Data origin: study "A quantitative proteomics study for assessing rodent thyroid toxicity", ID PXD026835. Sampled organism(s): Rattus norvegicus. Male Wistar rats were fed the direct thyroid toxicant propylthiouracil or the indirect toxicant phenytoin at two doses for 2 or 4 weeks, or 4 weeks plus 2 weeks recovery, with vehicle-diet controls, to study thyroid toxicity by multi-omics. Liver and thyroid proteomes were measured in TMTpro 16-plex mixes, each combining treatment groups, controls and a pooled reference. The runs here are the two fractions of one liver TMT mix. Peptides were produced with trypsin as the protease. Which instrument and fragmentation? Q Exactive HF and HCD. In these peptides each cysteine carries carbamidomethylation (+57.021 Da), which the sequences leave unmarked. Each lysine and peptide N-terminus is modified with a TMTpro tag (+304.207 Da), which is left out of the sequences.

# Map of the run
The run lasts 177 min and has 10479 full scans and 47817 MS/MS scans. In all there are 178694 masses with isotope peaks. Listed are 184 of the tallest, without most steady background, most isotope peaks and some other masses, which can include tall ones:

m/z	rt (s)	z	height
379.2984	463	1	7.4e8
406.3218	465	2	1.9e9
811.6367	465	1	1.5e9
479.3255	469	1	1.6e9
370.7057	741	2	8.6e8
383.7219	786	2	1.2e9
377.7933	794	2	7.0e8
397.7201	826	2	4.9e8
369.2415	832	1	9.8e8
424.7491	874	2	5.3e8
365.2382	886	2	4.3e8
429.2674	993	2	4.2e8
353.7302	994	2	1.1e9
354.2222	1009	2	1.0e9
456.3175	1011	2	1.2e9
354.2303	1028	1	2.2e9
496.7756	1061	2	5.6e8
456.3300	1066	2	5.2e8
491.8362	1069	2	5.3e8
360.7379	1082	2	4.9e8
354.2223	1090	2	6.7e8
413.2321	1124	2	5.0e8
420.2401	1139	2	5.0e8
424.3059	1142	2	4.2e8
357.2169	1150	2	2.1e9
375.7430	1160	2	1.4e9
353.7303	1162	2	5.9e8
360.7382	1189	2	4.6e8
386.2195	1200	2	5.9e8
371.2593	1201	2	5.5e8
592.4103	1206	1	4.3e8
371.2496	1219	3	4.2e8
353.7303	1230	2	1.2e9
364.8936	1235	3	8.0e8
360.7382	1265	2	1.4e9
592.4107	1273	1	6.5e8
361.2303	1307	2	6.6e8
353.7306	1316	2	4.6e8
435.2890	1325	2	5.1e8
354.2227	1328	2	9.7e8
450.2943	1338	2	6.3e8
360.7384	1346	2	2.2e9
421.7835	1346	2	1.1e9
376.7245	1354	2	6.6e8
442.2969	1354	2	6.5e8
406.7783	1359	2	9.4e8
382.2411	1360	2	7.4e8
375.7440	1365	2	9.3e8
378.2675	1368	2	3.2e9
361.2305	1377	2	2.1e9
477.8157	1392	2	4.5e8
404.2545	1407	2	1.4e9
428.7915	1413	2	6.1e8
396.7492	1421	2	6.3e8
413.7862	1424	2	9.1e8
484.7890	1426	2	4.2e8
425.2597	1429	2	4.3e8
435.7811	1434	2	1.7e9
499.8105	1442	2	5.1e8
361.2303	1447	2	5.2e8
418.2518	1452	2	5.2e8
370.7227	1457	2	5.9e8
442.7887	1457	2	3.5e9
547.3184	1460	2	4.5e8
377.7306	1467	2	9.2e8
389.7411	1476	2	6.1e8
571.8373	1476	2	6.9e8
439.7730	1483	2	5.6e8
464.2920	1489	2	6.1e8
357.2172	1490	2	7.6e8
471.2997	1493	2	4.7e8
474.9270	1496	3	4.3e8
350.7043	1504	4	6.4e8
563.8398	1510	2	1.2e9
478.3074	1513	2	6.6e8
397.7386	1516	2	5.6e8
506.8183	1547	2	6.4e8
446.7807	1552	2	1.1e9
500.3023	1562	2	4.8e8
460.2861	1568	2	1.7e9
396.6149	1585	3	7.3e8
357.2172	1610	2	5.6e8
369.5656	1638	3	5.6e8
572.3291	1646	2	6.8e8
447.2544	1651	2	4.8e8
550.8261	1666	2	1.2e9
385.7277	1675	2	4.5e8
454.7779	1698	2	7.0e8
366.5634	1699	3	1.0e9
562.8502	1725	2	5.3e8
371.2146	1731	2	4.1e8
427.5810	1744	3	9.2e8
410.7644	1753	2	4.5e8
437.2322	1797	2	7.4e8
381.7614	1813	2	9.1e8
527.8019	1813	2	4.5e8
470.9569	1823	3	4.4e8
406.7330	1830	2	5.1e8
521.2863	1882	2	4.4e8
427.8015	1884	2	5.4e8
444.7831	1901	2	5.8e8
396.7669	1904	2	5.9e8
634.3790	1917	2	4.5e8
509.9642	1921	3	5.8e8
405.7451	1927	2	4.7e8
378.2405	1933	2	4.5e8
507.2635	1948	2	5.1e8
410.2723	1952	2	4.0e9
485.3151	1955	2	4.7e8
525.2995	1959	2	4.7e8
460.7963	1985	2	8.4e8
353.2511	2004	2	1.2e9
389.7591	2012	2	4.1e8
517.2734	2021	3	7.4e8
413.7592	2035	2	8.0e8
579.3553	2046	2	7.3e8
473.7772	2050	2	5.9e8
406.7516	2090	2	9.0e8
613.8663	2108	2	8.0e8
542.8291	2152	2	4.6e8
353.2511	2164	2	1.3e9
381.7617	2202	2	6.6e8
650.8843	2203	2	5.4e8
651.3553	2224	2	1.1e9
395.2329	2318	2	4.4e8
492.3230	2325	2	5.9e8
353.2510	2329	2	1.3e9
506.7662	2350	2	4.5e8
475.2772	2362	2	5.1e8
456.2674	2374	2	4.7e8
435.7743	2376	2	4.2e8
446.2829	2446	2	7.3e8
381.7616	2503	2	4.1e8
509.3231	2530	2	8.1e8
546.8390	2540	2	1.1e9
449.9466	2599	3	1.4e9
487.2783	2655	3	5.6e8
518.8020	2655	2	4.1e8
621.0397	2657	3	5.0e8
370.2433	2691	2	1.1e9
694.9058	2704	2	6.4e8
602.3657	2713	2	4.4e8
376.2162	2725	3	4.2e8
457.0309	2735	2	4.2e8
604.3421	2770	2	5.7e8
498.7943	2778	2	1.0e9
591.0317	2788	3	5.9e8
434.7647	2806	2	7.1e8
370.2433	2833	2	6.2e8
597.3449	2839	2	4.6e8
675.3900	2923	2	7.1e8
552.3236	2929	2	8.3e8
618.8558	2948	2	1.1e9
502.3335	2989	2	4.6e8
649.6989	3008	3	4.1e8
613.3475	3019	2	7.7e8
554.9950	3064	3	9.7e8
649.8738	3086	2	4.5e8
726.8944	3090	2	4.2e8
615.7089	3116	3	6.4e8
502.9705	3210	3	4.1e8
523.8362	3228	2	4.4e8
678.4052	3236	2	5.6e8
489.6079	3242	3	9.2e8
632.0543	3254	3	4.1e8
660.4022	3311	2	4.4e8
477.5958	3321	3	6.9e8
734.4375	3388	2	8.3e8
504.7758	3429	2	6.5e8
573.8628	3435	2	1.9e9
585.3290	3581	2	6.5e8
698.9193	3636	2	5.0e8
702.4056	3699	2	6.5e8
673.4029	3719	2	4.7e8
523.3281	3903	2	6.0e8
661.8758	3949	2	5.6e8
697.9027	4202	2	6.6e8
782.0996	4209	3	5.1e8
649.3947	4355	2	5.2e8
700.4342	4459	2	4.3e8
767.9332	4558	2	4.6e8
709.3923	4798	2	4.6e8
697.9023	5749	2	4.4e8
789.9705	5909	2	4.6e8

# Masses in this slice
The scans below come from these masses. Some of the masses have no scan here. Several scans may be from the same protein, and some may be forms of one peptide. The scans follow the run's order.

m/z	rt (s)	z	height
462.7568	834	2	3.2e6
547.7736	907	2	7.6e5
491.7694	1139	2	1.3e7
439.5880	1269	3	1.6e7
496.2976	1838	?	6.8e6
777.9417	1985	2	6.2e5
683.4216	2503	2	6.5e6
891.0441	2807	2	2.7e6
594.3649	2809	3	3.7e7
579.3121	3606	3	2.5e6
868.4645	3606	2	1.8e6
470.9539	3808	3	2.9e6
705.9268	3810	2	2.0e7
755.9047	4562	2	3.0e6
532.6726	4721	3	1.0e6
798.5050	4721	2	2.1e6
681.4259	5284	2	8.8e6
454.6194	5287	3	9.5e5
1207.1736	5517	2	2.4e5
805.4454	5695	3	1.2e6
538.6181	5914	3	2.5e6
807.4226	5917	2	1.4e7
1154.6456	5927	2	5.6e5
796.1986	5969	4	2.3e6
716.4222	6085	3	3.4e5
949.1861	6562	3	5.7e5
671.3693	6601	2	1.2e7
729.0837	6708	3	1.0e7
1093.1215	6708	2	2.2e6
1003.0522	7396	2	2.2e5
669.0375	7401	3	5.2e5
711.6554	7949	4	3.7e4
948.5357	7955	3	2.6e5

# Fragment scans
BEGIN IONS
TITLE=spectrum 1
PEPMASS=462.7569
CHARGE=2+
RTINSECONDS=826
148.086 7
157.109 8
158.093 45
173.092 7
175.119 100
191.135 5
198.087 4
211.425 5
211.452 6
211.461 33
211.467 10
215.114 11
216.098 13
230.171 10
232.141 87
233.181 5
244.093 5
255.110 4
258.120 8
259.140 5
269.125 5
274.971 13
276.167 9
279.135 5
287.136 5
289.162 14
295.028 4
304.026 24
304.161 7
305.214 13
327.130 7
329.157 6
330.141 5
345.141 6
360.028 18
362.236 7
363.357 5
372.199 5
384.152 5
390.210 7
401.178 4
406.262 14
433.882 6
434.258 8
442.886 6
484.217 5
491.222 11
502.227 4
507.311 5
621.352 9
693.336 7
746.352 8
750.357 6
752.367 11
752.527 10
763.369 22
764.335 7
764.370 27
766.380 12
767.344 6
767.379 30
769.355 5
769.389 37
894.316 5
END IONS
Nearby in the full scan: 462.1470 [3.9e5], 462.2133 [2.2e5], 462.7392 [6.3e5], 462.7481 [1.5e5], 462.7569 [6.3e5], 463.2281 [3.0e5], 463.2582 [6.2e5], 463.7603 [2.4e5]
Fragment matches: no ion series assigned
Interpretation: none found

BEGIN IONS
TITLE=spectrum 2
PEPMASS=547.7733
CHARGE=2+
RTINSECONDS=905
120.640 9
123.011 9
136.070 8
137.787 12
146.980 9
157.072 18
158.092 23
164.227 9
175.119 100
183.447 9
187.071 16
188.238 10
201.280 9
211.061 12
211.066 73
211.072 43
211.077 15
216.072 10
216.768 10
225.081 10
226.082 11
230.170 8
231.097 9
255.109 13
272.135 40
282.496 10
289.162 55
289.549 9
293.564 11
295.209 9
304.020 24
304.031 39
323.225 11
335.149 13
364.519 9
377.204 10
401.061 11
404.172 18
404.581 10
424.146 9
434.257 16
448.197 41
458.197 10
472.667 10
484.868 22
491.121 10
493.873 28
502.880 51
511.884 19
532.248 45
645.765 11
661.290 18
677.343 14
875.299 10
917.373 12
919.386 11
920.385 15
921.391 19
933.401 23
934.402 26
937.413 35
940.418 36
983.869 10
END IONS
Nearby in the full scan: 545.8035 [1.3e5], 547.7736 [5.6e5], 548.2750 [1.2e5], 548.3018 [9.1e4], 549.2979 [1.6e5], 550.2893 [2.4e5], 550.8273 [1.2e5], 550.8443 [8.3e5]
Fragment matches:
ion	m/z
y1-NH3	158.092
y1	175.119
y2-NH3	272.135
y2	289.162
b1	434.257
y4-NH3	458.197
y5	532.248
y6	661.290
b4	677.343
Interpretation: EEGGENR (prob. 98%)
Protein: Annexin A6 (Anxa6, P48037) (or a close relative)

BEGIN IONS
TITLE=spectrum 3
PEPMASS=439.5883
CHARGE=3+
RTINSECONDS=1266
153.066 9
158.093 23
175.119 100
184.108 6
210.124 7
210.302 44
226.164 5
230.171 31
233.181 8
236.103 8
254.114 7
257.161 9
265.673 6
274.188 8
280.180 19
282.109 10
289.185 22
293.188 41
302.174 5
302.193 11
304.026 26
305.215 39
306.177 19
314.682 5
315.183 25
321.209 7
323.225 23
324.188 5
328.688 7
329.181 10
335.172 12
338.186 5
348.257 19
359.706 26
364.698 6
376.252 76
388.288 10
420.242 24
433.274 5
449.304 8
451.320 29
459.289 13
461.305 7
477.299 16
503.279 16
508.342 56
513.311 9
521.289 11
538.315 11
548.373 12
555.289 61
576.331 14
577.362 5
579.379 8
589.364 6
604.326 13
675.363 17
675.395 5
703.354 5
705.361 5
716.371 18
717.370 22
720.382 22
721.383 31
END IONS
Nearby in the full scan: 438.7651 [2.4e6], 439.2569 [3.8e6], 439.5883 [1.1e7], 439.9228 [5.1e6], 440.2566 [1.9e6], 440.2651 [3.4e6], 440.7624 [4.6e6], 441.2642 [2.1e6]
Fragment matches: no ion series assigned
Interpretation: no peptide assigned

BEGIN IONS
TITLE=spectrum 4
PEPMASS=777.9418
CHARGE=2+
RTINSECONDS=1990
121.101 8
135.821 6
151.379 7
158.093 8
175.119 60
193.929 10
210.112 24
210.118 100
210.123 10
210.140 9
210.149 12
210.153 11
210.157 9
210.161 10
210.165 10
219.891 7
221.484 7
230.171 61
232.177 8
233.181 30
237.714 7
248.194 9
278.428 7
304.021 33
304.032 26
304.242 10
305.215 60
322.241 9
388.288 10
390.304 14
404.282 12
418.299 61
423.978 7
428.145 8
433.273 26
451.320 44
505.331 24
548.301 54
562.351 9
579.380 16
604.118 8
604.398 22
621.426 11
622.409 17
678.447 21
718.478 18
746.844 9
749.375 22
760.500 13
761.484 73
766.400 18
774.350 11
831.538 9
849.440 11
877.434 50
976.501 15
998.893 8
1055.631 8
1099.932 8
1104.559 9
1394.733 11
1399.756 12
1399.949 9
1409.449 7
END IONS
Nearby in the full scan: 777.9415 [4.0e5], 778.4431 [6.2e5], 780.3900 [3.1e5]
Fragment matches:
ion	m/z
intact tag	305.215
b1	433.273
y1	451.320
b2	548.301
y2-NH3	562.351
y2	579.380
y3	678.447
b4	749.375
a5	849.440
b5	877.434
b6	976.501
b7	1104.559
Interpretation: QDSNQVQK (prob. 99%)
Protein: Serine--tRNA ligase, mitochondrial (Sars2, D3ZM09)

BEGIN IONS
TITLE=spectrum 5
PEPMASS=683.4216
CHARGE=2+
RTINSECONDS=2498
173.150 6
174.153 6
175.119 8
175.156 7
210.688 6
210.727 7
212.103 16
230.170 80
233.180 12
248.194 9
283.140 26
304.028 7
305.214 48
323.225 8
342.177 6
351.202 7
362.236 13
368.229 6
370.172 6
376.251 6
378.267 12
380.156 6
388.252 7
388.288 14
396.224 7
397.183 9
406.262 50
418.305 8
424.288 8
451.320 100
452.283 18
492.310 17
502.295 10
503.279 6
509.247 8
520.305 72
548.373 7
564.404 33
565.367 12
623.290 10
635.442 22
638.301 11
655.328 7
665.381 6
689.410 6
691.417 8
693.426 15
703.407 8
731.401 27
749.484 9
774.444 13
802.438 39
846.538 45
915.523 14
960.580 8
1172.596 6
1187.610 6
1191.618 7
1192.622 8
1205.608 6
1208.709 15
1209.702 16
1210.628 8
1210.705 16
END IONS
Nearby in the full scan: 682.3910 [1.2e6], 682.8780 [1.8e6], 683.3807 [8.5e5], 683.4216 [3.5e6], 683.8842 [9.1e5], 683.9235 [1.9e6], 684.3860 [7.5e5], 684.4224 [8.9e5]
Fragment matches:
ion	m/z
internal-NP	212.103
internal-PNA	283.140
intact tag	305.214
a1	378.267
internal-PNAI	396.224
internal-NPNA	397.183
b1	406.262
y1	451.320
a2	492.310
b2-H2O	502.295
b2-NH3	503.279
b2	520.305
y2	564.404
y3	635.442
a4	703.407
b4	731.401
y4	749.484
a5	774.444
b5	802.438
y5	846.538
b6	915.523
y6	960.580
Interpretation: TNPNAIK (prob. 99%)
Protein: Phosphoenolpyruvate carboxykinase, cytosolic [GTP] (Pck1, P07379)

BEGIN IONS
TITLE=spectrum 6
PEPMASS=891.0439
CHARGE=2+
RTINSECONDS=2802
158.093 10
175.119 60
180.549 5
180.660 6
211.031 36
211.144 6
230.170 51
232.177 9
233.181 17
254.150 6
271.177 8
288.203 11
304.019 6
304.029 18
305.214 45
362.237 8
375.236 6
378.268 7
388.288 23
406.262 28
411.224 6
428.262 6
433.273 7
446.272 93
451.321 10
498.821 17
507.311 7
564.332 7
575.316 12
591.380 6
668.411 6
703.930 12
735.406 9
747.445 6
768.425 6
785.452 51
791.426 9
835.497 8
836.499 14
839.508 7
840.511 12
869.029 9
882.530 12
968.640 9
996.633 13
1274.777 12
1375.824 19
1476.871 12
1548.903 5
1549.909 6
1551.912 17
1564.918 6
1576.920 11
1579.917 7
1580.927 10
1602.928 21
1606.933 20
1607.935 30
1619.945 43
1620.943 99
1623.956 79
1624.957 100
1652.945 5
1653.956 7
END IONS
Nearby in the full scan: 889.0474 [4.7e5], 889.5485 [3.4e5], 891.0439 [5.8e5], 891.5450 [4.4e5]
Fragment matches:
ion	m/z
y1-NH3	158.093
y1	175.119
y2-NH3	271.177
y2	288.203
intact tag	305.214
y3	375.236
a1	378.268
b1	406.262
internal-PIEA	411.224
y4-H2O	428.262
y4	446.272
b2	507.311
b3	564.332
y5	575.316
internal-TGK	591.380
b7 2+	668.411
b8 2+	703.930
b9 2+	747.445
y7-NH3	768.425
y7	785.452
precursor-NH3 2+	882.530
a4	968.640
b4	996.633
y9	1274.777
y10	1375.824
Interpretation: TTGKPIEASIR (prob. 99%)
Protein: Annexin A6 (Anxa6, P48037)

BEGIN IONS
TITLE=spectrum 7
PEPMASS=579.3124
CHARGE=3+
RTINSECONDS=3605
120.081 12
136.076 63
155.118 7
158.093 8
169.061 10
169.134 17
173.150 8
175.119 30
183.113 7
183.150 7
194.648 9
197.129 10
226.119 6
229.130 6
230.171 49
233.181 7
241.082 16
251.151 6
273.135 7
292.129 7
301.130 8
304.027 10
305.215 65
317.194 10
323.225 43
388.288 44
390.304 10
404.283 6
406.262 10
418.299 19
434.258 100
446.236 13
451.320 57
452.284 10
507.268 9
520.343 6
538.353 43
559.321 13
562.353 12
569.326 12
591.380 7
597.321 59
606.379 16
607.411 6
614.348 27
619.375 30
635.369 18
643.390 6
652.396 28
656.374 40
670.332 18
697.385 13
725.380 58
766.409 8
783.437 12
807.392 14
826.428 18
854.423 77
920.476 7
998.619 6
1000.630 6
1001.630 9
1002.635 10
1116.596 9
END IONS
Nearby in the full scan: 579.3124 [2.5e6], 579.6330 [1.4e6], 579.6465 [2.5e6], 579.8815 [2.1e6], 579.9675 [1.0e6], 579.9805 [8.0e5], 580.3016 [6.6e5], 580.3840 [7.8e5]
Fragment matches:
ion	m/z
immonium Y	136.076
internal-YQ	292.129
intact tag	305.215
a1	406.262
b1	434.258
y1	451.320
y2-H2O	520.343
y2	538.353
a2	569.326
b2	597.321
y3-NH3	635.369
y3	652.396
a3	697.385
b3	725.380
y4-NH3	766.409
y4	783.437
a4	826.428
b4	854.423
Interpretation: EYQEVMNSK (prob. 99%)

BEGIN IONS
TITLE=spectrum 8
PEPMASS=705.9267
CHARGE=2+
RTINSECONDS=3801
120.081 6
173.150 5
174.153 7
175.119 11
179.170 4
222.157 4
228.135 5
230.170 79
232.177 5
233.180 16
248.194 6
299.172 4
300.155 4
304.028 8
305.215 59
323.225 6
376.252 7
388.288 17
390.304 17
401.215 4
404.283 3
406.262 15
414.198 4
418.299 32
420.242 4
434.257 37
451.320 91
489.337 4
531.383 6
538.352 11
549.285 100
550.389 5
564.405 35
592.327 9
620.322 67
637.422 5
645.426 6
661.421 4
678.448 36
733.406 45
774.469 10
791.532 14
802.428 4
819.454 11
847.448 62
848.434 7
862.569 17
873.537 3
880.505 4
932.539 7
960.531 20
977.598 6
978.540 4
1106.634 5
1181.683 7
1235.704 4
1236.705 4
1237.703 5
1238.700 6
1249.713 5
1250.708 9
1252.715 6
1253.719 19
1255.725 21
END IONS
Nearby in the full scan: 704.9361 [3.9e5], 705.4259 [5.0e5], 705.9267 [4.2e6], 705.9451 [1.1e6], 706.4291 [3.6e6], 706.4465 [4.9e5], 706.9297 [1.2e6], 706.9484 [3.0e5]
Fragment matches:
ion	m/z
internal-LN	228.135
internal-ALN	299.172
internal-DAL	300.155
intact tag	305.215
a1	406.262
internal-DALN	414.198
b1	434.257
y1	451.320
b2	549.285
y2	564.405
a3	592.327
b3	620.322
y3-NH3	661.421
y3	678.448
b4	733.406
y4	791.532
a5	819.454
b5	847.448
y5	862.569
a6	932.539
b6	960.531
y6	977.598
Interpretation: EDALNLK (prob. 99%)
Protein: Phosphoenolpyruvate carboxykinase, cytosolic [GTP] (Pck1, P07379) (or a close relative)

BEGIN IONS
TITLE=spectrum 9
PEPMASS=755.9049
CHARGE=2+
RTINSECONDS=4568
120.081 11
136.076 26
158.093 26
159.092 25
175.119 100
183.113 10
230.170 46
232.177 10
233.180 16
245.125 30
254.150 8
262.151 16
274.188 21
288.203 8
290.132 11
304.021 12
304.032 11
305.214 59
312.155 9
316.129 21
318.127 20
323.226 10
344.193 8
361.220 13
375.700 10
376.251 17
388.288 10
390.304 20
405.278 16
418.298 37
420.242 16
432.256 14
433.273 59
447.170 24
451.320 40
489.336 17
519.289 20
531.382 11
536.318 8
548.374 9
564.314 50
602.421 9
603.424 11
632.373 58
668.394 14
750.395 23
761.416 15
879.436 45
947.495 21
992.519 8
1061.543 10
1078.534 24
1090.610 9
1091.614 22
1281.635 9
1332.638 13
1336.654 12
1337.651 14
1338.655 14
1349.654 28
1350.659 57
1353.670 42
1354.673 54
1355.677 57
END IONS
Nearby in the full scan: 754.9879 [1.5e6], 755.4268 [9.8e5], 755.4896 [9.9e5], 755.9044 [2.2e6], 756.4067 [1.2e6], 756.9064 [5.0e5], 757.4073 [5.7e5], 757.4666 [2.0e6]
Fragment matches:
ion	m/z
y1-NH3	158.093
immonium W	159.092
y1	175.119
y2-NH3	245.125
y2	262.151
internal-MW-CO	290.132
intact tag	305.214
internal-WE	316.129
internal-MW	318.127
y3-NH3	344.193
y3	361.220
a1	405.278
y4	432.256
b1	433.273
internal-MWE	447.170
y5	519.289
a2	536.318
b2	564.314
y6	632.373
b3	750.395
y7	761.416
b4	879.436
y8	947.495
b5	992.519
b6-H2O	1061.543
y9	1078.534
Interpretation: QMWELSAVSR (prob. 99%)
Protein: Annexin A6 (Anxa6, P48037)

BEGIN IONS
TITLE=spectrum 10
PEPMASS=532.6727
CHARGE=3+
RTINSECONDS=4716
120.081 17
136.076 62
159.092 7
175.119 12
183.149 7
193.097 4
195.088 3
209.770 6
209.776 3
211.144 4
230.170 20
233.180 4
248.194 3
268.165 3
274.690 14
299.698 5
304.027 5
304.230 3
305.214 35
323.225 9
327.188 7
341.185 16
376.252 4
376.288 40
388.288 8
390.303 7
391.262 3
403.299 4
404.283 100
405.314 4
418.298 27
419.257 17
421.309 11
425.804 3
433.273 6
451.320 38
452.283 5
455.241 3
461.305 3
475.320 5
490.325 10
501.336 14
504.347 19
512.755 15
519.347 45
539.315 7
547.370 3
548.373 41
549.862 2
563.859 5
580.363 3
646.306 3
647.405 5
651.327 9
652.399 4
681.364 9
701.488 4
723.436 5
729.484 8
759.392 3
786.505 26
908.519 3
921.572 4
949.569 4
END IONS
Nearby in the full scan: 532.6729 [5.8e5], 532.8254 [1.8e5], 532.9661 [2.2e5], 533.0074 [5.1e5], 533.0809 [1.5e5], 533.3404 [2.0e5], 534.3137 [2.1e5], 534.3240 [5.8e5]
Fragment matches:
ion	m/z
immonium Y	136.076
internal-PIG	268.165
y2 2+	274.690
intact tag	305.214
a1	390.303
b1	418.298
y1	451.320
b2-H2O	501.336
b2	519.347
y2	548.373
a4	701.488
b4	729.484
b5	786.505
a6	921.572
b6	949.569
Interpretation: LTPIGYVPK (prob. 99%)
Protein: Phosphoenolpyruvate carboxykinase, cytosolic [GTP] (Pck1, P07379)

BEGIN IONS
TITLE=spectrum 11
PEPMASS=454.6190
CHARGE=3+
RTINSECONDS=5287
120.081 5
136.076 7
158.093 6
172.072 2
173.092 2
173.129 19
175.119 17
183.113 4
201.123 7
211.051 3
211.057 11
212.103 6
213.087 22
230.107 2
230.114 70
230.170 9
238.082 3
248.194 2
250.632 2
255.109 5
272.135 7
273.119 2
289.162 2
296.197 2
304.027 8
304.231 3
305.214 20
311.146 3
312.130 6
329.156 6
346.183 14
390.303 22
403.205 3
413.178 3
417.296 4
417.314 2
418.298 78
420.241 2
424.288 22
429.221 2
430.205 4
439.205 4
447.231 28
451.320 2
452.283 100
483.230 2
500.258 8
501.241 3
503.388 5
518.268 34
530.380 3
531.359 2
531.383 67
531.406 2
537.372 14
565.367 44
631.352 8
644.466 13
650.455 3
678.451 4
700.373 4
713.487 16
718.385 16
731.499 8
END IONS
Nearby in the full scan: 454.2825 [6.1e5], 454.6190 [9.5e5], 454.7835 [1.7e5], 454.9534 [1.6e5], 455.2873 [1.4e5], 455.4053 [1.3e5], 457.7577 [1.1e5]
Fragment matches:
ion	m/z
y1-NH3	158.093
internal-GN	172.072
internal-AT	173.092
internal-IS-CO	173.129
y1	175.119
internal-IS-H2O	183.113
internal-IS	201.123
internal-ATG-H2O	212.103
internal-ATG	230.114
y5-H2O 2+	250.632
internal-TGN-H2O	255.109
y2-NH3	272.135
internal-TGN	273.119
y2	289.162
intact tag	305.214
y3-NH3	329.156
y3	346.183
a1	390.303
b1	418.298
y4-H2O	429.221
y4-NH3	430.205
y4	447.231
y5-H2O	500.258
y5-NH3	501.241
a2	503.388
y5	518.268
b2	531.383
y6	631.352
b3	644.466
y7-H2O	700.373
b4-H2O	713.487
y7	718.385
b4	731.499
Interpretation: ILISLATGNR (prob. 99%)
Protein: Annexin A6 (Anxa6, P48037)

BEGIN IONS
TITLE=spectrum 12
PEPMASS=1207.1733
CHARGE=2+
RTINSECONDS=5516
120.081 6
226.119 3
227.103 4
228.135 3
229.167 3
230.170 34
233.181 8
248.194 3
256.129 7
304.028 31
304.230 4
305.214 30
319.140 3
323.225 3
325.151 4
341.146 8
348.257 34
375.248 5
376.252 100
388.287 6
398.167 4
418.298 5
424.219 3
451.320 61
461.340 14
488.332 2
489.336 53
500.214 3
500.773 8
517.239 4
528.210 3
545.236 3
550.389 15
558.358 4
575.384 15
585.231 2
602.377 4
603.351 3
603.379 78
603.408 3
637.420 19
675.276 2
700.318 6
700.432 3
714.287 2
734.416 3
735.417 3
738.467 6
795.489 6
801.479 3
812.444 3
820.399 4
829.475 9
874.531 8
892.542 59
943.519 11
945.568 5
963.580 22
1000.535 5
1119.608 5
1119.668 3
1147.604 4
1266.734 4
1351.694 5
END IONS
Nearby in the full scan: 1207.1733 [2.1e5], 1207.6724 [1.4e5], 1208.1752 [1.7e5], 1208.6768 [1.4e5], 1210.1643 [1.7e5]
Fragment matches:
ion	m/z
immonium F	120.081
internal-APG	226.119
internal-PE	227.103
internal-IN	228.135
internal-PGT	256.129
intact tag	305.214
internal-NGF	319.140
internal-NPE	341.146
a1	348.257
b1	376.252
internal-PENG	398.167
y1	451.320
a2	461.340
b2	489.336
internal-PENGF	545.236
y2	550.389
a3	575.384
b3	603.379
y3	637.420
b4	700.432
y4	738.467
y5	795.489
a5	801.479
b5-NH3	812.444
b5	829.475
y6-H2O	874.531
y6	892.542
b6	943.519
y7-H2O	945.568
y7	963.580
b7	1000.535
a8	1119.608
y9	1119.668
b8	1147.604
y10	1266.734
b10	1351.694
Interpretation: AINPENGFFGVAPGTSVK (prob. 99%)
Protein: Phosphoenolpyruvate carboxykinase, cytosolic [GTP] (Pck1, P07379)

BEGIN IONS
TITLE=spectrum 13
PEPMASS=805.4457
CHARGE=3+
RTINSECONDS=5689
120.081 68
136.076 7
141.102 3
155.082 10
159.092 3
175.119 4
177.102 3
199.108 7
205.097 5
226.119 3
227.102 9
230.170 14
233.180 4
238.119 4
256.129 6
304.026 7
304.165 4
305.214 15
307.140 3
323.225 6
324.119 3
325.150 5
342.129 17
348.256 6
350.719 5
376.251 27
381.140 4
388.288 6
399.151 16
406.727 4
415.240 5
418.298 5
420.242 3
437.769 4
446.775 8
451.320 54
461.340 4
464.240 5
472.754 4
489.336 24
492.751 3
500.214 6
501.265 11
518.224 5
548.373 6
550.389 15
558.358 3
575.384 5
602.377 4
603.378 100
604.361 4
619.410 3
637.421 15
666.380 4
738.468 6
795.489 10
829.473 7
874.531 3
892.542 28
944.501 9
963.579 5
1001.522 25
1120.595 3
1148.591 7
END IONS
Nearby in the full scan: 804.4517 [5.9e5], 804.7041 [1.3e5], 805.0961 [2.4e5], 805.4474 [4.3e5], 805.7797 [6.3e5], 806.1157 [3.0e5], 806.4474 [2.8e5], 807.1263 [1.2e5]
Compared with scan 12, this peptide measures about 0.98 Da heavier. Shared peaks include that scan's b5, y1, y2, y3, y4, y5, y6 and y7. Moved by the same mass: scan 12's b6 to 944.501, b7 to 1001.522, b8 to 1148.591.
Fragment matches:
ion	m/z
immonium F	120.081
internal-PG	155.082
internal-GF-CO	177.102
internal-PE-CO	199.108
internal-GF	205.097
internal-APG	226.119
internal-PE	227.102
internal-PGT-H2O	238.119
internal-PGT	256.129
internal-FGV	304.165
intact tag	305.214
internal-PEN(+0.98)-H2O	324.119
internal-PEN(+0.98)	342.129
a1	348.256
b1	376.251
internal-PEN(+0.98)G	399.151
y6-H2O 2+	437.769
y6 2+	446.775
y1	451.320
a2	461.340
b2	489.336
y2	550.389
a3	575.384
b3	603.378
y3-H2O	619.410
y3	637.421
y4	738.468
y5	795.489
b5	829.473
y6-H2O	874.531
y6	892.542
b6	944.501
y7	963.579
b7	1001.522
a8	1120.595
b8	1148.591
Interpretation: AINPEN(+0.98)GFFGVAPGTSVK (prob. 99%)
Protein: Phosphoenolpyruvate carboxykinase, cytosolic [GTP] (Pck1, P07379)

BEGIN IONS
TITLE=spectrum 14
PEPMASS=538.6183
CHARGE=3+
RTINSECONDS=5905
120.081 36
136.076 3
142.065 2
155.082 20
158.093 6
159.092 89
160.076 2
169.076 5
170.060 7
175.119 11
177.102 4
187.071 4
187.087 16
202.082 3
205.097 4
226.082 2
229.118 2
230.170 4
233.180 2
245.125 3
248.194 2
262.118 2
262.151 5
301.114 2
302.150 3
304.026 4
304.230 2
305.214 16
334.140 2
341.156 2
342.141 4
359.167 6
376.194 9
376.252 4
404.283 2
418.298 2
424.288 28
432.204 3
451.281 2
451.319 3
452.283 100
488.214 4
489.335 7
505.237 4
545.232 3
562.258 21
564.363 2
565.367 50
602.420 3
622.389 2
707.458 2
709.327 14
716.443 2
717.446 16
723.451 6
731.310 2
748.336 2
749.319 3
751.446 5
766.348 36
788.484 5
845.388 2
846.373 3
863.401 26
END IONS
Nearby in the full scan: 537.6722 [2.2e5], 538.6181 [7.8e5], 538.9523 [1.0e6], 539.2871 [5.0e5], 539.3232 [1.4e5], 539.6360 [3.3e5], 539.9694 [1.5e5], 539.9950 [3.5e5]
Fragment matches:
ion	m/z
immonium F	120.081
internal-PG	155.082
y1-NH3	158.093
immonium W	159.092
y1	175.119
internal-GF-CO	177.102
internal-GE	187.071
internal-NS	202.082
internal-GF	205.097
y2-NH3	245.125
internal-GFG	262.118
y2	262.151
internal-GEN	301.114
internal-PGF	302.150
intact tag	305.214
internal-FGE	334.140
y3-NH3	359.167
y3	376.194
a1	424.288
y8 2+	432.204
b1	452.283
y4-NH3	488.214
y4	505.237
y5-NH3	545.232
y5	562.258
b2	565.367
y6	709.327
a3	723.451
y7-H2O	748.336
y7-NH3	749.319
b3	751.446
y7	766.348
y8-H2O	845.388
y8-NH3	846.373
y8	863.401
Interpretation: FLWPGFGENSR (prob. 99%)
Protein: Phosphoenolpyruvate carboxykinase, cytosolic [GTP] (Pck1, P07379)

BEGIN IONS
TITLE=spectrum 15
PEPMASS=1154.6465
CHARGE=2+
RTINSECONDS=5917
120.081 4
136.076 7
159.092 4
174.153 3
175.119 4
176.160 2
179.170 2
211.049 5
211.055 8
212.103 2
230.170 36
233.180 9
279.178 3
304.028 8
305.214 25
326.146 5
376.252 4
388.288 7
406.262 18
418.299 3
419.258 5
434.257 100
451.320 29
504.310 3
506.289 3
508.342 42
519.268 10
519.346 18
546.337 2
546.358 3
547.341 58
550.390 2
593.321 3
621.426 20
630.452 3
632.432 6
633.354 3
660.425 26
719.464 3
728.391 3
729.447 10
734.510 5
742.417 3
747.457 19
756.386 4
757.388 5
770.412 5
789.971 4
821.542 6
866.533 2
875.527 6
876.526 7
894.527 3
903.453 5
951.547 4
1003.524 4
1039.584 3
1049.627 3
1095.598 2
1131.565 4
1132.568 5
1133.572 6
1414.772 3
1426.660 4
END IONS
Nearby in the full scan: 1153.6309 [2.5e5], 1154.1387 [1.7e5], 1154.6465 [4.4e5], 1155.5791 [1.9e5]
Fragment matches:
ion	m/z
immonium F	120.081
immonium Y	136.076
intact tag	305.214
a1	406.262
b1	434.257
y1	451.320
y2	508.342
a2	519.346
b2	547.341
y3	621.426
a3	632.432
b3	660.425
a4	719.464
b4-H2O	729.447
y4	734.510
b4	747.457
y5	821.542
a5	866.533
b5	894.527
b6	951.547
y8	1049.627
b8	1095.598
Interpretation: EIISFGSGYGGNSLLGK via the M+1 peak (prob. 99%)
Protein: Phosphoenolpyruvate carboxykinase, cytosolic [GTP] (Pck1, P07379)

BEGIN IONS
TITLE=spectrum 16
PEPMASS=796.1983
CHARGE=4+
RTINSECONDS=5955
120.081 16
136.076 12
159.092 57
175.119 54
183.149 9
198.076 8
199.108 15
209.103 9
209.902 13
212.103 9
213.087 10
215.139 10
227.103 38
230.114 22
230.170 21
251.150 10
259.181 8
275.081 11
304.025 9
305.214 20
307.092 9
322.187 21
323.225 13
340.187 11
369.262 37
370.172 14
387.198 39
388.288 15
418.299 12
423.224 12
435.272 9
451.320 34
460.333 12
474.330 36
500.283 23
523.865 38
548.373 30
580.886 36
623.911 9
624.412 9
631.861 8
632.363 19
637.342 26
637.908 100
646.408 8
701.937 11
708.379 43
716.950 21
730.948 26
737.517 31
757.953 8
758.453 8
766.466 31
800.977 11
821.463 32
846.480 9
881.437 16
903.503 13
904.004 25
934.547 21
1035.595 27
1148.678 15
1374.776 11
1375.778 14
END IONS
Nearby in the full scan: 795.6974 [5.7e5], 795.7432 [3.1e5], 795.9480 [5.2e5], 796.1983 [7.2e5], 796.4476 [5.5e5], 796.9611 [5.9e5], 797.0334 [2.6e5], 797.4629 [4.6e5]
Fragment matches:
ion	m/z
immonium W	159.092
y1	175.119
internal-PE-CO	199.108
internal-AH	209.103
internal-NP	212.103
internal-PD	213.087
internal-LT	215.139
internal-PE	227.103
internal-HL	251.150
internal-CN	275.081
intact tag	305.214
internal-IAH	322.187
internal-PEL	340.187
b1 2+	369.262
y3-NH3	370.172
y3	387.198
internal-LIAH	435.272
b3 2+	474.330
y4	500.283
b4 2+	523.865
b5 2+	580.886
y5	637.342
b6 2+	637.908
y6	708.379
b7 2+	730.948
b1	737.517
b8-NH3 2+	757.953
b8-NH3 2+ 13C	758.453
b8 2+	766.466
y7	821.463
b9 2+	846.480
b10 2+	903.503
b10 2+ 13C	904.004
y8	934.547
y9	1035.595
y10	1148.678
y12	1374.776
y12 13C	1375.778
Interpretation: KPLVNNWACNPELTLIAHLPDR via the M+2 peak (prob. 99%)
Protein: Phosphoenolpyruvate carboxykinase, cytosolic [GTP] (Pck1, P07379)

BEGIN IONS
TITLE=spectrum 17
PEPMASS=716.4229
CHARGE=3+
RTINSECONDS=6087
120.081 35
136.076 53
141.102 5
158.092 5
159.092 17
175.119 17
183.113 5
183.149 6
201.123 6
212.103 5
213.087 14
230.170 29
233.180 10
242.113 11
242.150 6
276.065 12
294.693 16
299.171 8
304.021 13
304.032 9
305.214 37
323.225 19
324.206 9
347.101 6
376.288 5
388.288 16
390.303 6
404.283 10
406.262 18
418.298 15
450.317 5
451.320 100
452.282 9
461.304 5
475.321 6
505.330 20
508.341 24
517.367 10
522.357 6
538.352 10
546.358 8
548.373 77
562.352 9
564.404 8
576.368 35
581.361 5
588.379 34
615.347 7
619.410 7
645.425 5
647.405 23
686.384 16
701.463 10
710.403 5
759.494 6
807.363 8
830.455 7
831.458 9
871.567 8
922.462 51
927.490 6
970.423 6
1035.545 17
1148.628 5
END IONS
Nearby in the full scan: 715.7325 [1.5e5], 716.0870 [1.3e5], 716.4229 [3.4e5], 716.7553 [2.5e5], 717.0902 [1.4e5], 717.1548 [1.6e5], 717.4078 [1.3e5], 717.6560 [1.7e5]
Fragment matches:
ion	m/z
internal-LQ	242.150
internal-CD	276.065
y2 2+	294.693
internal-LQG	299.171
intact tag	305.214
internal-ACD	347.101
b1	406.262
y1	451.320
b2	505.330
a3	548.373
b3	576.368
y2	588.379
a4	619.410
b4	647.405
y3	701.463
y5	871.567
b6	922.462
b7	1035.545
b8	1148.628
Interpretation: TVAACDLLQGLLHK (prob. 99%)
Protein: Serine/threonine-protein kinase Sgk2 (Sgk2, Q8R4U9)

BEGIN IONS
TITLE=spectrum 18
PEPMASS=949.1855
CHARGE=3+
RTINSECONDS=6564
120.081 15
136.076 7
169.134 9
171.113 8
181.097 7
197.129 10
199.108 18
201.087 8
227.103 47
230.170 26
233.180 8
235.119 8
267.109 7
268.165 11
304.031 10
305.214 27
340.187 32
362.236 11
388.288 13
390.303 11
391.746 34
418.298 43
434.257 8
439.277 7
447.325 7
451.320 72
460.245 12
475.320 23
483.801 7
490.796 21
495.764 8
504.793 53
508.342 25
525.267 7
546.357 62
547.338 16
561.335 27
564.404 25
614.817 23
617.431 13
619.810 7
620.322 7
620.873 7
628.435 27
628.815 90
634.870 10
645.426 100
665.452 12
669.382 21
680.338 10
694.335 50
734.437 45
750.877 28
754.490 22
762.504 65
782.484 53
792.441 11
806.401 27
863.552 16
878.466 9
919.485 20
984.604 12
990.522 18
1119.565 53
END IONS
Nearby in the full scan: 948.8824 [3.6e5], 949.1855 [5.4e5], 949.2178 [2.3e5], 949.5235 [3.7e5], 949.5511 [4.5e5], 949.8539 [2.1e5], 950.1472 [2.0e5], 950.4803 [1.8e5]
Fragment matches:
ion	m/z
intact tag	305.214
b1	434.257
y1	451.320
y2	508.342
b8-H2O 2+	619.810
b3	620.322
b8 2+	628.815
b9 2+	694.335
y4	734.437
b10 2+	750.877
b4	806.401
b5	919.485
b6	990.522
b7	1119.565
Interpretation: EEGWLAEHMLILGITNPEGK (prob. 99%)
Protein: Phosphoenolpyruvate carboxykinase, cytosolic [GTP] (Pck1, P07379)

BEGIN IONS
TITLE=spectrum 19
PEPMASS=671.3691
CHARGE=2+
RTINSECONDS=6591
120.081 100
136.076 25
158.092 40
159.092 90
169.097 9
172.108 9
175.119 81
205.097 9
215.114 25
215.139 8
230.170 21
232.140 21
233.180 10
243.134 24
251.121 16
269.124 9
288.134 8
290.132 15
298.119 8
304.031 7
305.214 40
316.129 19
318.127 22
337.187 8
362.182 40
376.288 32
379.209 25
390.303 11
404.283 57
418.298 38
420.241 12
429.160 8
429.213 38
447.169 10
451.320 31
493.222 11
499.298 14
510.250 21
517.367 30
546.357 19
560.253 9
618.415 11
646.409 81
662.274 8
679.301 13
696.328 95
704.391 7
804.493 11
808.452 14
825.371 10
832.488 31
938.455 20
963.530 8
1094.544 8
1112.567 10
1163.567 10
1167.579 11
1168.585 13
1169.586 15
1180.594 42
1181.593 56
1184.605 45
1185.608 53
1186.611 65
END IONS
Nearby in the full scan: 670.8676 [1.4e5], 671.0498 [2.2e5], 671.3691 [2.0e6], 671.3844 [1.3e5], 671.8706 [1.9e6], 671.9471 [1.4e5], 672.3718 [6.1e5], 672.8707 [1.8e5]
Fragment matches:
ion	m/z
immonium F	120.081
y1-NH3	158.092
immonium W	159.092
y1	175.119
internal-FG	205.097
y2-NH3	215.114
internal-LE-CO	215.139
y2	232.140
internal-LE	243.134
internal-EW-CO	288.134
internal-WM-CO	290.132
internal-EW-H2O	298.119
intact tag	305.214
internal-EW	316.129
internal-WM	318.127
y3-NH3	362.182
a1	376.288
y3	379.209
b1	404.283
internal-EWM-H2O	429.160
internal-LEW	429.213
internal-EWM	447.169
y4-NH3	493.222
y4	510.250
b2	517.367
internal-LEWM	560.253
a3	618.415
b3	646.409
y5-NH3	679.301
y5	696.328
a4	804.493
y6	825.371
b4	832.488
y7	938.455
b5	963.530
Interpretation: VLEWMFGR (prob. 99%)
Protein: Phosphoenolpyruvate carboxykinase, cytosolic [GTP] (Pck1, P07379)

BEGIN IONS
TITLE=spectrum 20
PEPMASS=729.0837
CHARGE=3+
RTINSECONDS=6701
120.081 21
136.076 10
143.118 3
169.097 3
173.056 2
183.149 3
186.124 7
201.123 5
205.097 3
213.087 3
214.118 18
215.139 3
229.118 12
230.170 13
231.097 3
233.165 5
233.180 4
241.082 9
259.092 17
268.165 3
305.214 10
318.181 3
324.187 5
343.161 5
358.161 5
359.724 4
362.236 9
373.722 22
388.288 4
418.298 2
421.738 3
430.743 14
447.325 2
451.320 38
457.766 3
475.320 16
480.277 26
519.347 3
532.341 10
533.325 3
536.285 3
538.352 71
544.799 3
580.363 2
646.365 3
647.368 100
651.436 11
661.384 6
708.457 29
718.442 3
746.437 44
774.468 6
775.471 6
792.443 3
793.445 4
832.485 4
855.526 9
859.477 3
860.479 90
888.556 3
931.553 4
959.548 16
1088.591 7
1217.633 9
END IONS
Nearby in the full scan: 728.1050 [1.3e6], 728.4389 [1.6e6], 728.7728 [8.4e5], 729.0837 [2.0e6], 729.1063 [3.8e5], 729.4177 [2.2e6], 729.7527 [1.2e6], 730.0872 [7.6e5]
Fragment matches:
ion	m/z
immonium F	120.081
internal-GD	173.056
internal-VN-CO	186.124
internal-IS	201.123
internal-FG	205.097
internal-VN	214.118
internal-VE	229.118
internal-EE-CO	231.097
internal-EE-H2O	241.082
internal-EE	259.092
intact tag	305.214
internal-LFG	318.181
internal-NVE	343.161
internal-VEE	358.161
b1	362.236
a2	447.325
y1	451.320
b2	475.320
b3	532.341
y2	538.352
b4	647.368
y3	651.436
y4	708.457
a5	718.442
b5	746.437
a6	832.485
y5	855.526
b6	860.479
a7	931.553
b7	959.548
b8	1088.591
b9	1217.633
Interpretation: GLGDVNVEELFGISK (prob. 99%)
Protein: Phosphoenolpyruvate carboxykinase, cytosolic [GTP] (Pck1, P07379)

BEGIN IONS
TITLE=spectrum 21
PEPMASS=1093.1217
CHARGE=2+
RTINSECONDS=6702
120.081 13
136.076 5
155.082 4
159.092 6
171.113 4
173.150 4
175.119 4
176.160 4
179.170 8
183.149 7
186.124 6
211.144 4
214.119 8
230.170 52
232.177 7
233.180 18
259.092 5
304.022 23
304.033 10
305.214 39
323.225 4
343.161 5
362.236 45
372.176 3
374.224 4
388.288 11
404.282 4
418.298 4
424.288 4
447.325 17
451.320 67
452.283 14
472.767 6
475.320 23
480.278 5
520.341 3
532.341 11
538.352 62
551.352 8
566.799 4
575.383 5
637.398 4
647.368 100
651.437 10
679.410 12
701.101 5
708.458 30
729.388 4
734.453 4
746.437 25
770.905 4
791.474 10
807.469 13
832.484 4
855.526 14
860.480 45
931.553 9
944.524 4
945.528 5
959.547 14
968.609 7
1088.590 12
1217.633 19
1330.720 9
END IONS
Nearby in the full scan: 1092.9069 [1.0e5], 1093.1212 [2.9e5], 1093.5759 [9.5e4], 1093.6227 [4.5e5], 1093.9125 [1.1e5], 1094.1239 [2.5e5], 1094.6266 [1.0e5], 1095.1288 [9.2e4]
Same neutral mass as scan 20, in a different charge state and at about the same time. Shared peaks include that scan's b7, b8, b9, y1, y2, y3, y4 and y5.
Fragment matches:
ion	m/z
immonium F	120.081
internal-LG	171.113
internal-VN-CO	186.124
internal-VN	214.119
internal-EE	259.092
intact tag	305.214
internal-NVE	343.161
b1	362.236
internal-EEL	372.176
a2	447.325
y1	451.320
b2	475.320
y2-H2O	520.341
b3	532.341
y2	538.352
b4	647.368
y3	651.437
y4	708.458
b5	746.437
a6	832.484
y5	855.526
b6	860.480
a7	931.553
b7	959.547
y6	968.609
b8	1088.590
b9	1217.633
b10	1330.720
Interpretation: GLGDVNVEELFGISK (prob. 99%)
Protein: Phosphoenolpyruvate carboxykinase, cytosolic [GTP] (Pck1, P07379)

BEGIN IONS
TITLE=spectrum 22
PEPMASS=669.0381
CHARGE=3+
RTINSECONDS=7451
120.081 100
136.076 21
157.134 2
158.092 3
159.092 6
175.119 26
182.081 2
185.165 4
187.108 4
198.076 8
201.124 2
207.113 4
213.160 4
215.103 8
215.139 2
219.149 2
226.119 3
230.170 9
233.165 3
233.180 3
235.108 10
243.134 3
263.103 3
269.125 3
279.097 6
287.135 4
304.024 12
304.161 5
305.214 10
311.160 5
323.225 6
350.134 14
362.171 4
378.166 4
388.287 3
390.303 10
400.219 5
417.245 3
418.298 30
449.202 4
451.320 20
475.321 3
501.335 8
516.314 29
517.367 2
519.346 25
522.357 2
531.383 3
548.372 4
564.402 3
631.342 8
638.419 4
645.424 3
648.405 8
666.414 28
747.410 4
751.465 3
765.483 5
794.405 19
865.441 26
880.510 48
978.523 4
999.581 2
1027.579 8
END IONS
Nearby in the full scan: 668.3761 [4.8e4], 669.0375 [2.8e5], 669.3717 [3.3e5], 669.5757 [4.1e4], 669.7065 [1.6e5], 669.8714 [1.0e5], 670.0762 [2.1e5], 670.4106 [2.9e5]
Fragment matches:
ion	m/z
immonium F	120.081
immonium Y	136.076
y1-NH3	158.092
y1	175.119
internal-VL-CO	185.165
internal-VD-CO	187.108
internal-AY-CO	207.113
internal-VL	213.160
internal-VD	215.103
internal-LE-CO	215.139
internal-AY	235.108
internal-LE	243.134
internal-DF	263.103
internal-YD	279.097
y2-NH3	287.135
y2	304.161
intact tag	305.214
internal-AYD	350.134
internal-FVD	362.171
internal-YDV	378.166
a1	390.303
y3-NH3	400.219
y3	417.245
b1	418.298
internal-AYDV	449.202
b2-H2O	501.335
y4	516.314
b2	519.346
y5	631.342
a3	638.419
b3-H2O	648.405
b3	666.414
b4	765.483
y6	794.405
y7	865.441
b5	880.510
y8	978.523
a6	999.581
b6	1027.579
Interpretation: ITFVDFIAYDVLER (prob. 99%)
Protein: Glutathione S-transferase Mu 7 (Gstm7, P08009)

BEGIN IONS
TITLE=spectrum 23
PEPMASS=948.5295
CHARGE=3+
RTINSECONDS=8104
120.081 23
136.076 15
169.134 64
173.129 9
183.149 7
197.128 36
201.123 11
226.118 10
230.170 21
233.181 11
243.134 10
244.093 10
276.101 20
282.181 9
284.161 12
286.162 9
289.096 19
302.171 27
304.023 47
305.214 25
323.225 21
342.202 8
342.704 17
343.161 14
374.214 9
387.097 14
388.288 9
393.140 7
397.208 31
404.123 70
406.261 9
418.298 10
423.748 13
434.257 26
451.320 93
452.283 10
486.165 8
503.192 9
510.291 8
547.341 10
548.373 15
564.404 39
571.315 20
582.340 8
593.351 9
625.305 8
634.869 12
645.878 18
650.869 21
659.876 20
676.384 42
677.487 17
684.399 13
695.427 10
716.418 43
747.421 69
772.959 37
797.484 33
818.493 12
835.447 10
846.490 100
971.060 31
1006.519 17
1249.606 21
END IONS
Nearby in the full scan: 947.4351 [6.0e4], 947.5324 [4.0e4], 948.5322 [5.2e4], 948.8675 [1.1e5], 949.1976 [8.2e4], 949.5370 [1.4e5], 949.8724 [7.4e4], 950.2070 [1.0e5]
Fragment matches:
ion	m/z
immonium Y	136.076
intact tag	305.214
internal-LLD	342.202
internal-QDV	343.161
internal-DNY	393.140
internal-CQD	404.123
a1	406.261
b1	434.257
y1	451.320
internal-VCQD	503.192
b2	547.341
y2	564.404
b3	676.384
y3	677.487
b4	747.421
a5	818.493
b5	846.490
b6	1006.519
b8	1249.606
Interpretation: ELEAVCQDVLSLLDNYLIK (prob. 99%)
Protein: 14-3-3 protein gamma (Ywhag, P61983)

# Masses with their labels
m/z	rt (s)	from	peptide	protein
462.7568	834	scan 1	not assigned	-
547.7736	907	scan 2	EEGGENR	Anxa6 (or a close relative)
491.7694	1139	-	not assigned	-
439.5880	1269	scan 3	not assigned	-
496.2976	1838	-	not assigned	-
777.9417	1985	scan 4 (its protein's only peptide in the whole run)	QDSNQVQK	Sars2 (rests on one peptide)
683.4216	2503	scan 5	TNPNAIK	Pck1
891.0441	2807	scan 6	TTGKPIEASIR	Anxa6
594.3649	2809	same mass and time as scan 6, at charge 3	TTGKPIEASIR	Anxa6
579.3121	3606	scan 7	EYQEVMNSK	-
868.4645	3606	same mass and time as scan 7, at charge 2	EYQEVMNSK	-
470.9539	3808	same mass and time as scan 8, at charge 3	EDALNLK	Pck1 (or a close relative)
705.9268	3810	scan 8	EDALNLK	Pck1 (or a close relative)
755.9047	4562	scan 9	QMWELSAVSR	Anxa6
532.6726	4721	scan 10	LTPIGYVPK	Pck1
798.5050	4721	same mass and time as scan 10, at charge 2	LTPIGYVPK	Pck1
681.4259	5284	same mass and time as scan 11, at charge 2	ILISLATGNR	Anxa6
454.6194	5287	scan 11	ILISLATGNR	Anxa6
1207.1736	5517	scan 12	AINPENGFFGVAPGTSVK	Pck1
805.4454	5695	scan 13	AINPEN(+0.98)GFFGVAPGTSVK	Pck1
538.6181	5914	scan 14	FLWPGFGENSR	Pck1
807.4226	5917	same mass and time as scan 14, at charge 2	FLWPGFGENSR	Pck1
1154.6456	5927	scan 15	EIISFGSGYGGNSLLGK via the M+1 peak	Pck1
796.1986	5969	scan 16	KPLVNNWACNPELTLIAHLPDR via the M+2 peak	Pck1
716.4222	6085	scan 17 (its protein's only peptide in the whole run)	TVAACDLLQGLLHK	Sgk2 (rests on one peptide)
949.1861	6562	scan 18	EEGWLAEHMLILGITNPEGK	Pck1
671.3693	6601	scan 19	VLEWMFGR	Pck1
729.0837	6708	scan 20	GLGDVNVEELFGISK	Pck1
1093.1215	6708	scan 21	GLGDVNVEELFGISK	Pck1
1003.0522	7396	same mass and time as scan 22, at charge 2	ITFVDFIAYDVLER	Gstm7
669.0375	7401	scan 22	ITFVDFIAYDVLER	Gstm7
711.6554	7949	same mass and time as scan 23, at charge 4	ELEAVCQDVLSLLDNYLIK	Ywhag
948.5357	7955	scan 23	ELEAVCQDVLSLLDNYLIK	Ywhag

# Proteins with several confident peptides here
- Scans 2, 6, 9 and 11: 4 peptides of Annexin A6 (Anxa6, P48037). These scans cover residues 221-231, 341-350 and 500-516 of its 673 residues. 1 of the peptides could also come from a close relative.
- Scans 5, 8, 10, 12, 13, 14, 15, 16, 18, 19, 20 and 21: 10 peptides of Phosphoenolpyruvate carboxykinase, cytosolic [GTP] (Pck1, P07379). These scans cover residues 204-225, 227-243, 257-276, 325-349, 525-543 and 552-582 of its 622 residues. 1 of the peptides could also come from a close relative.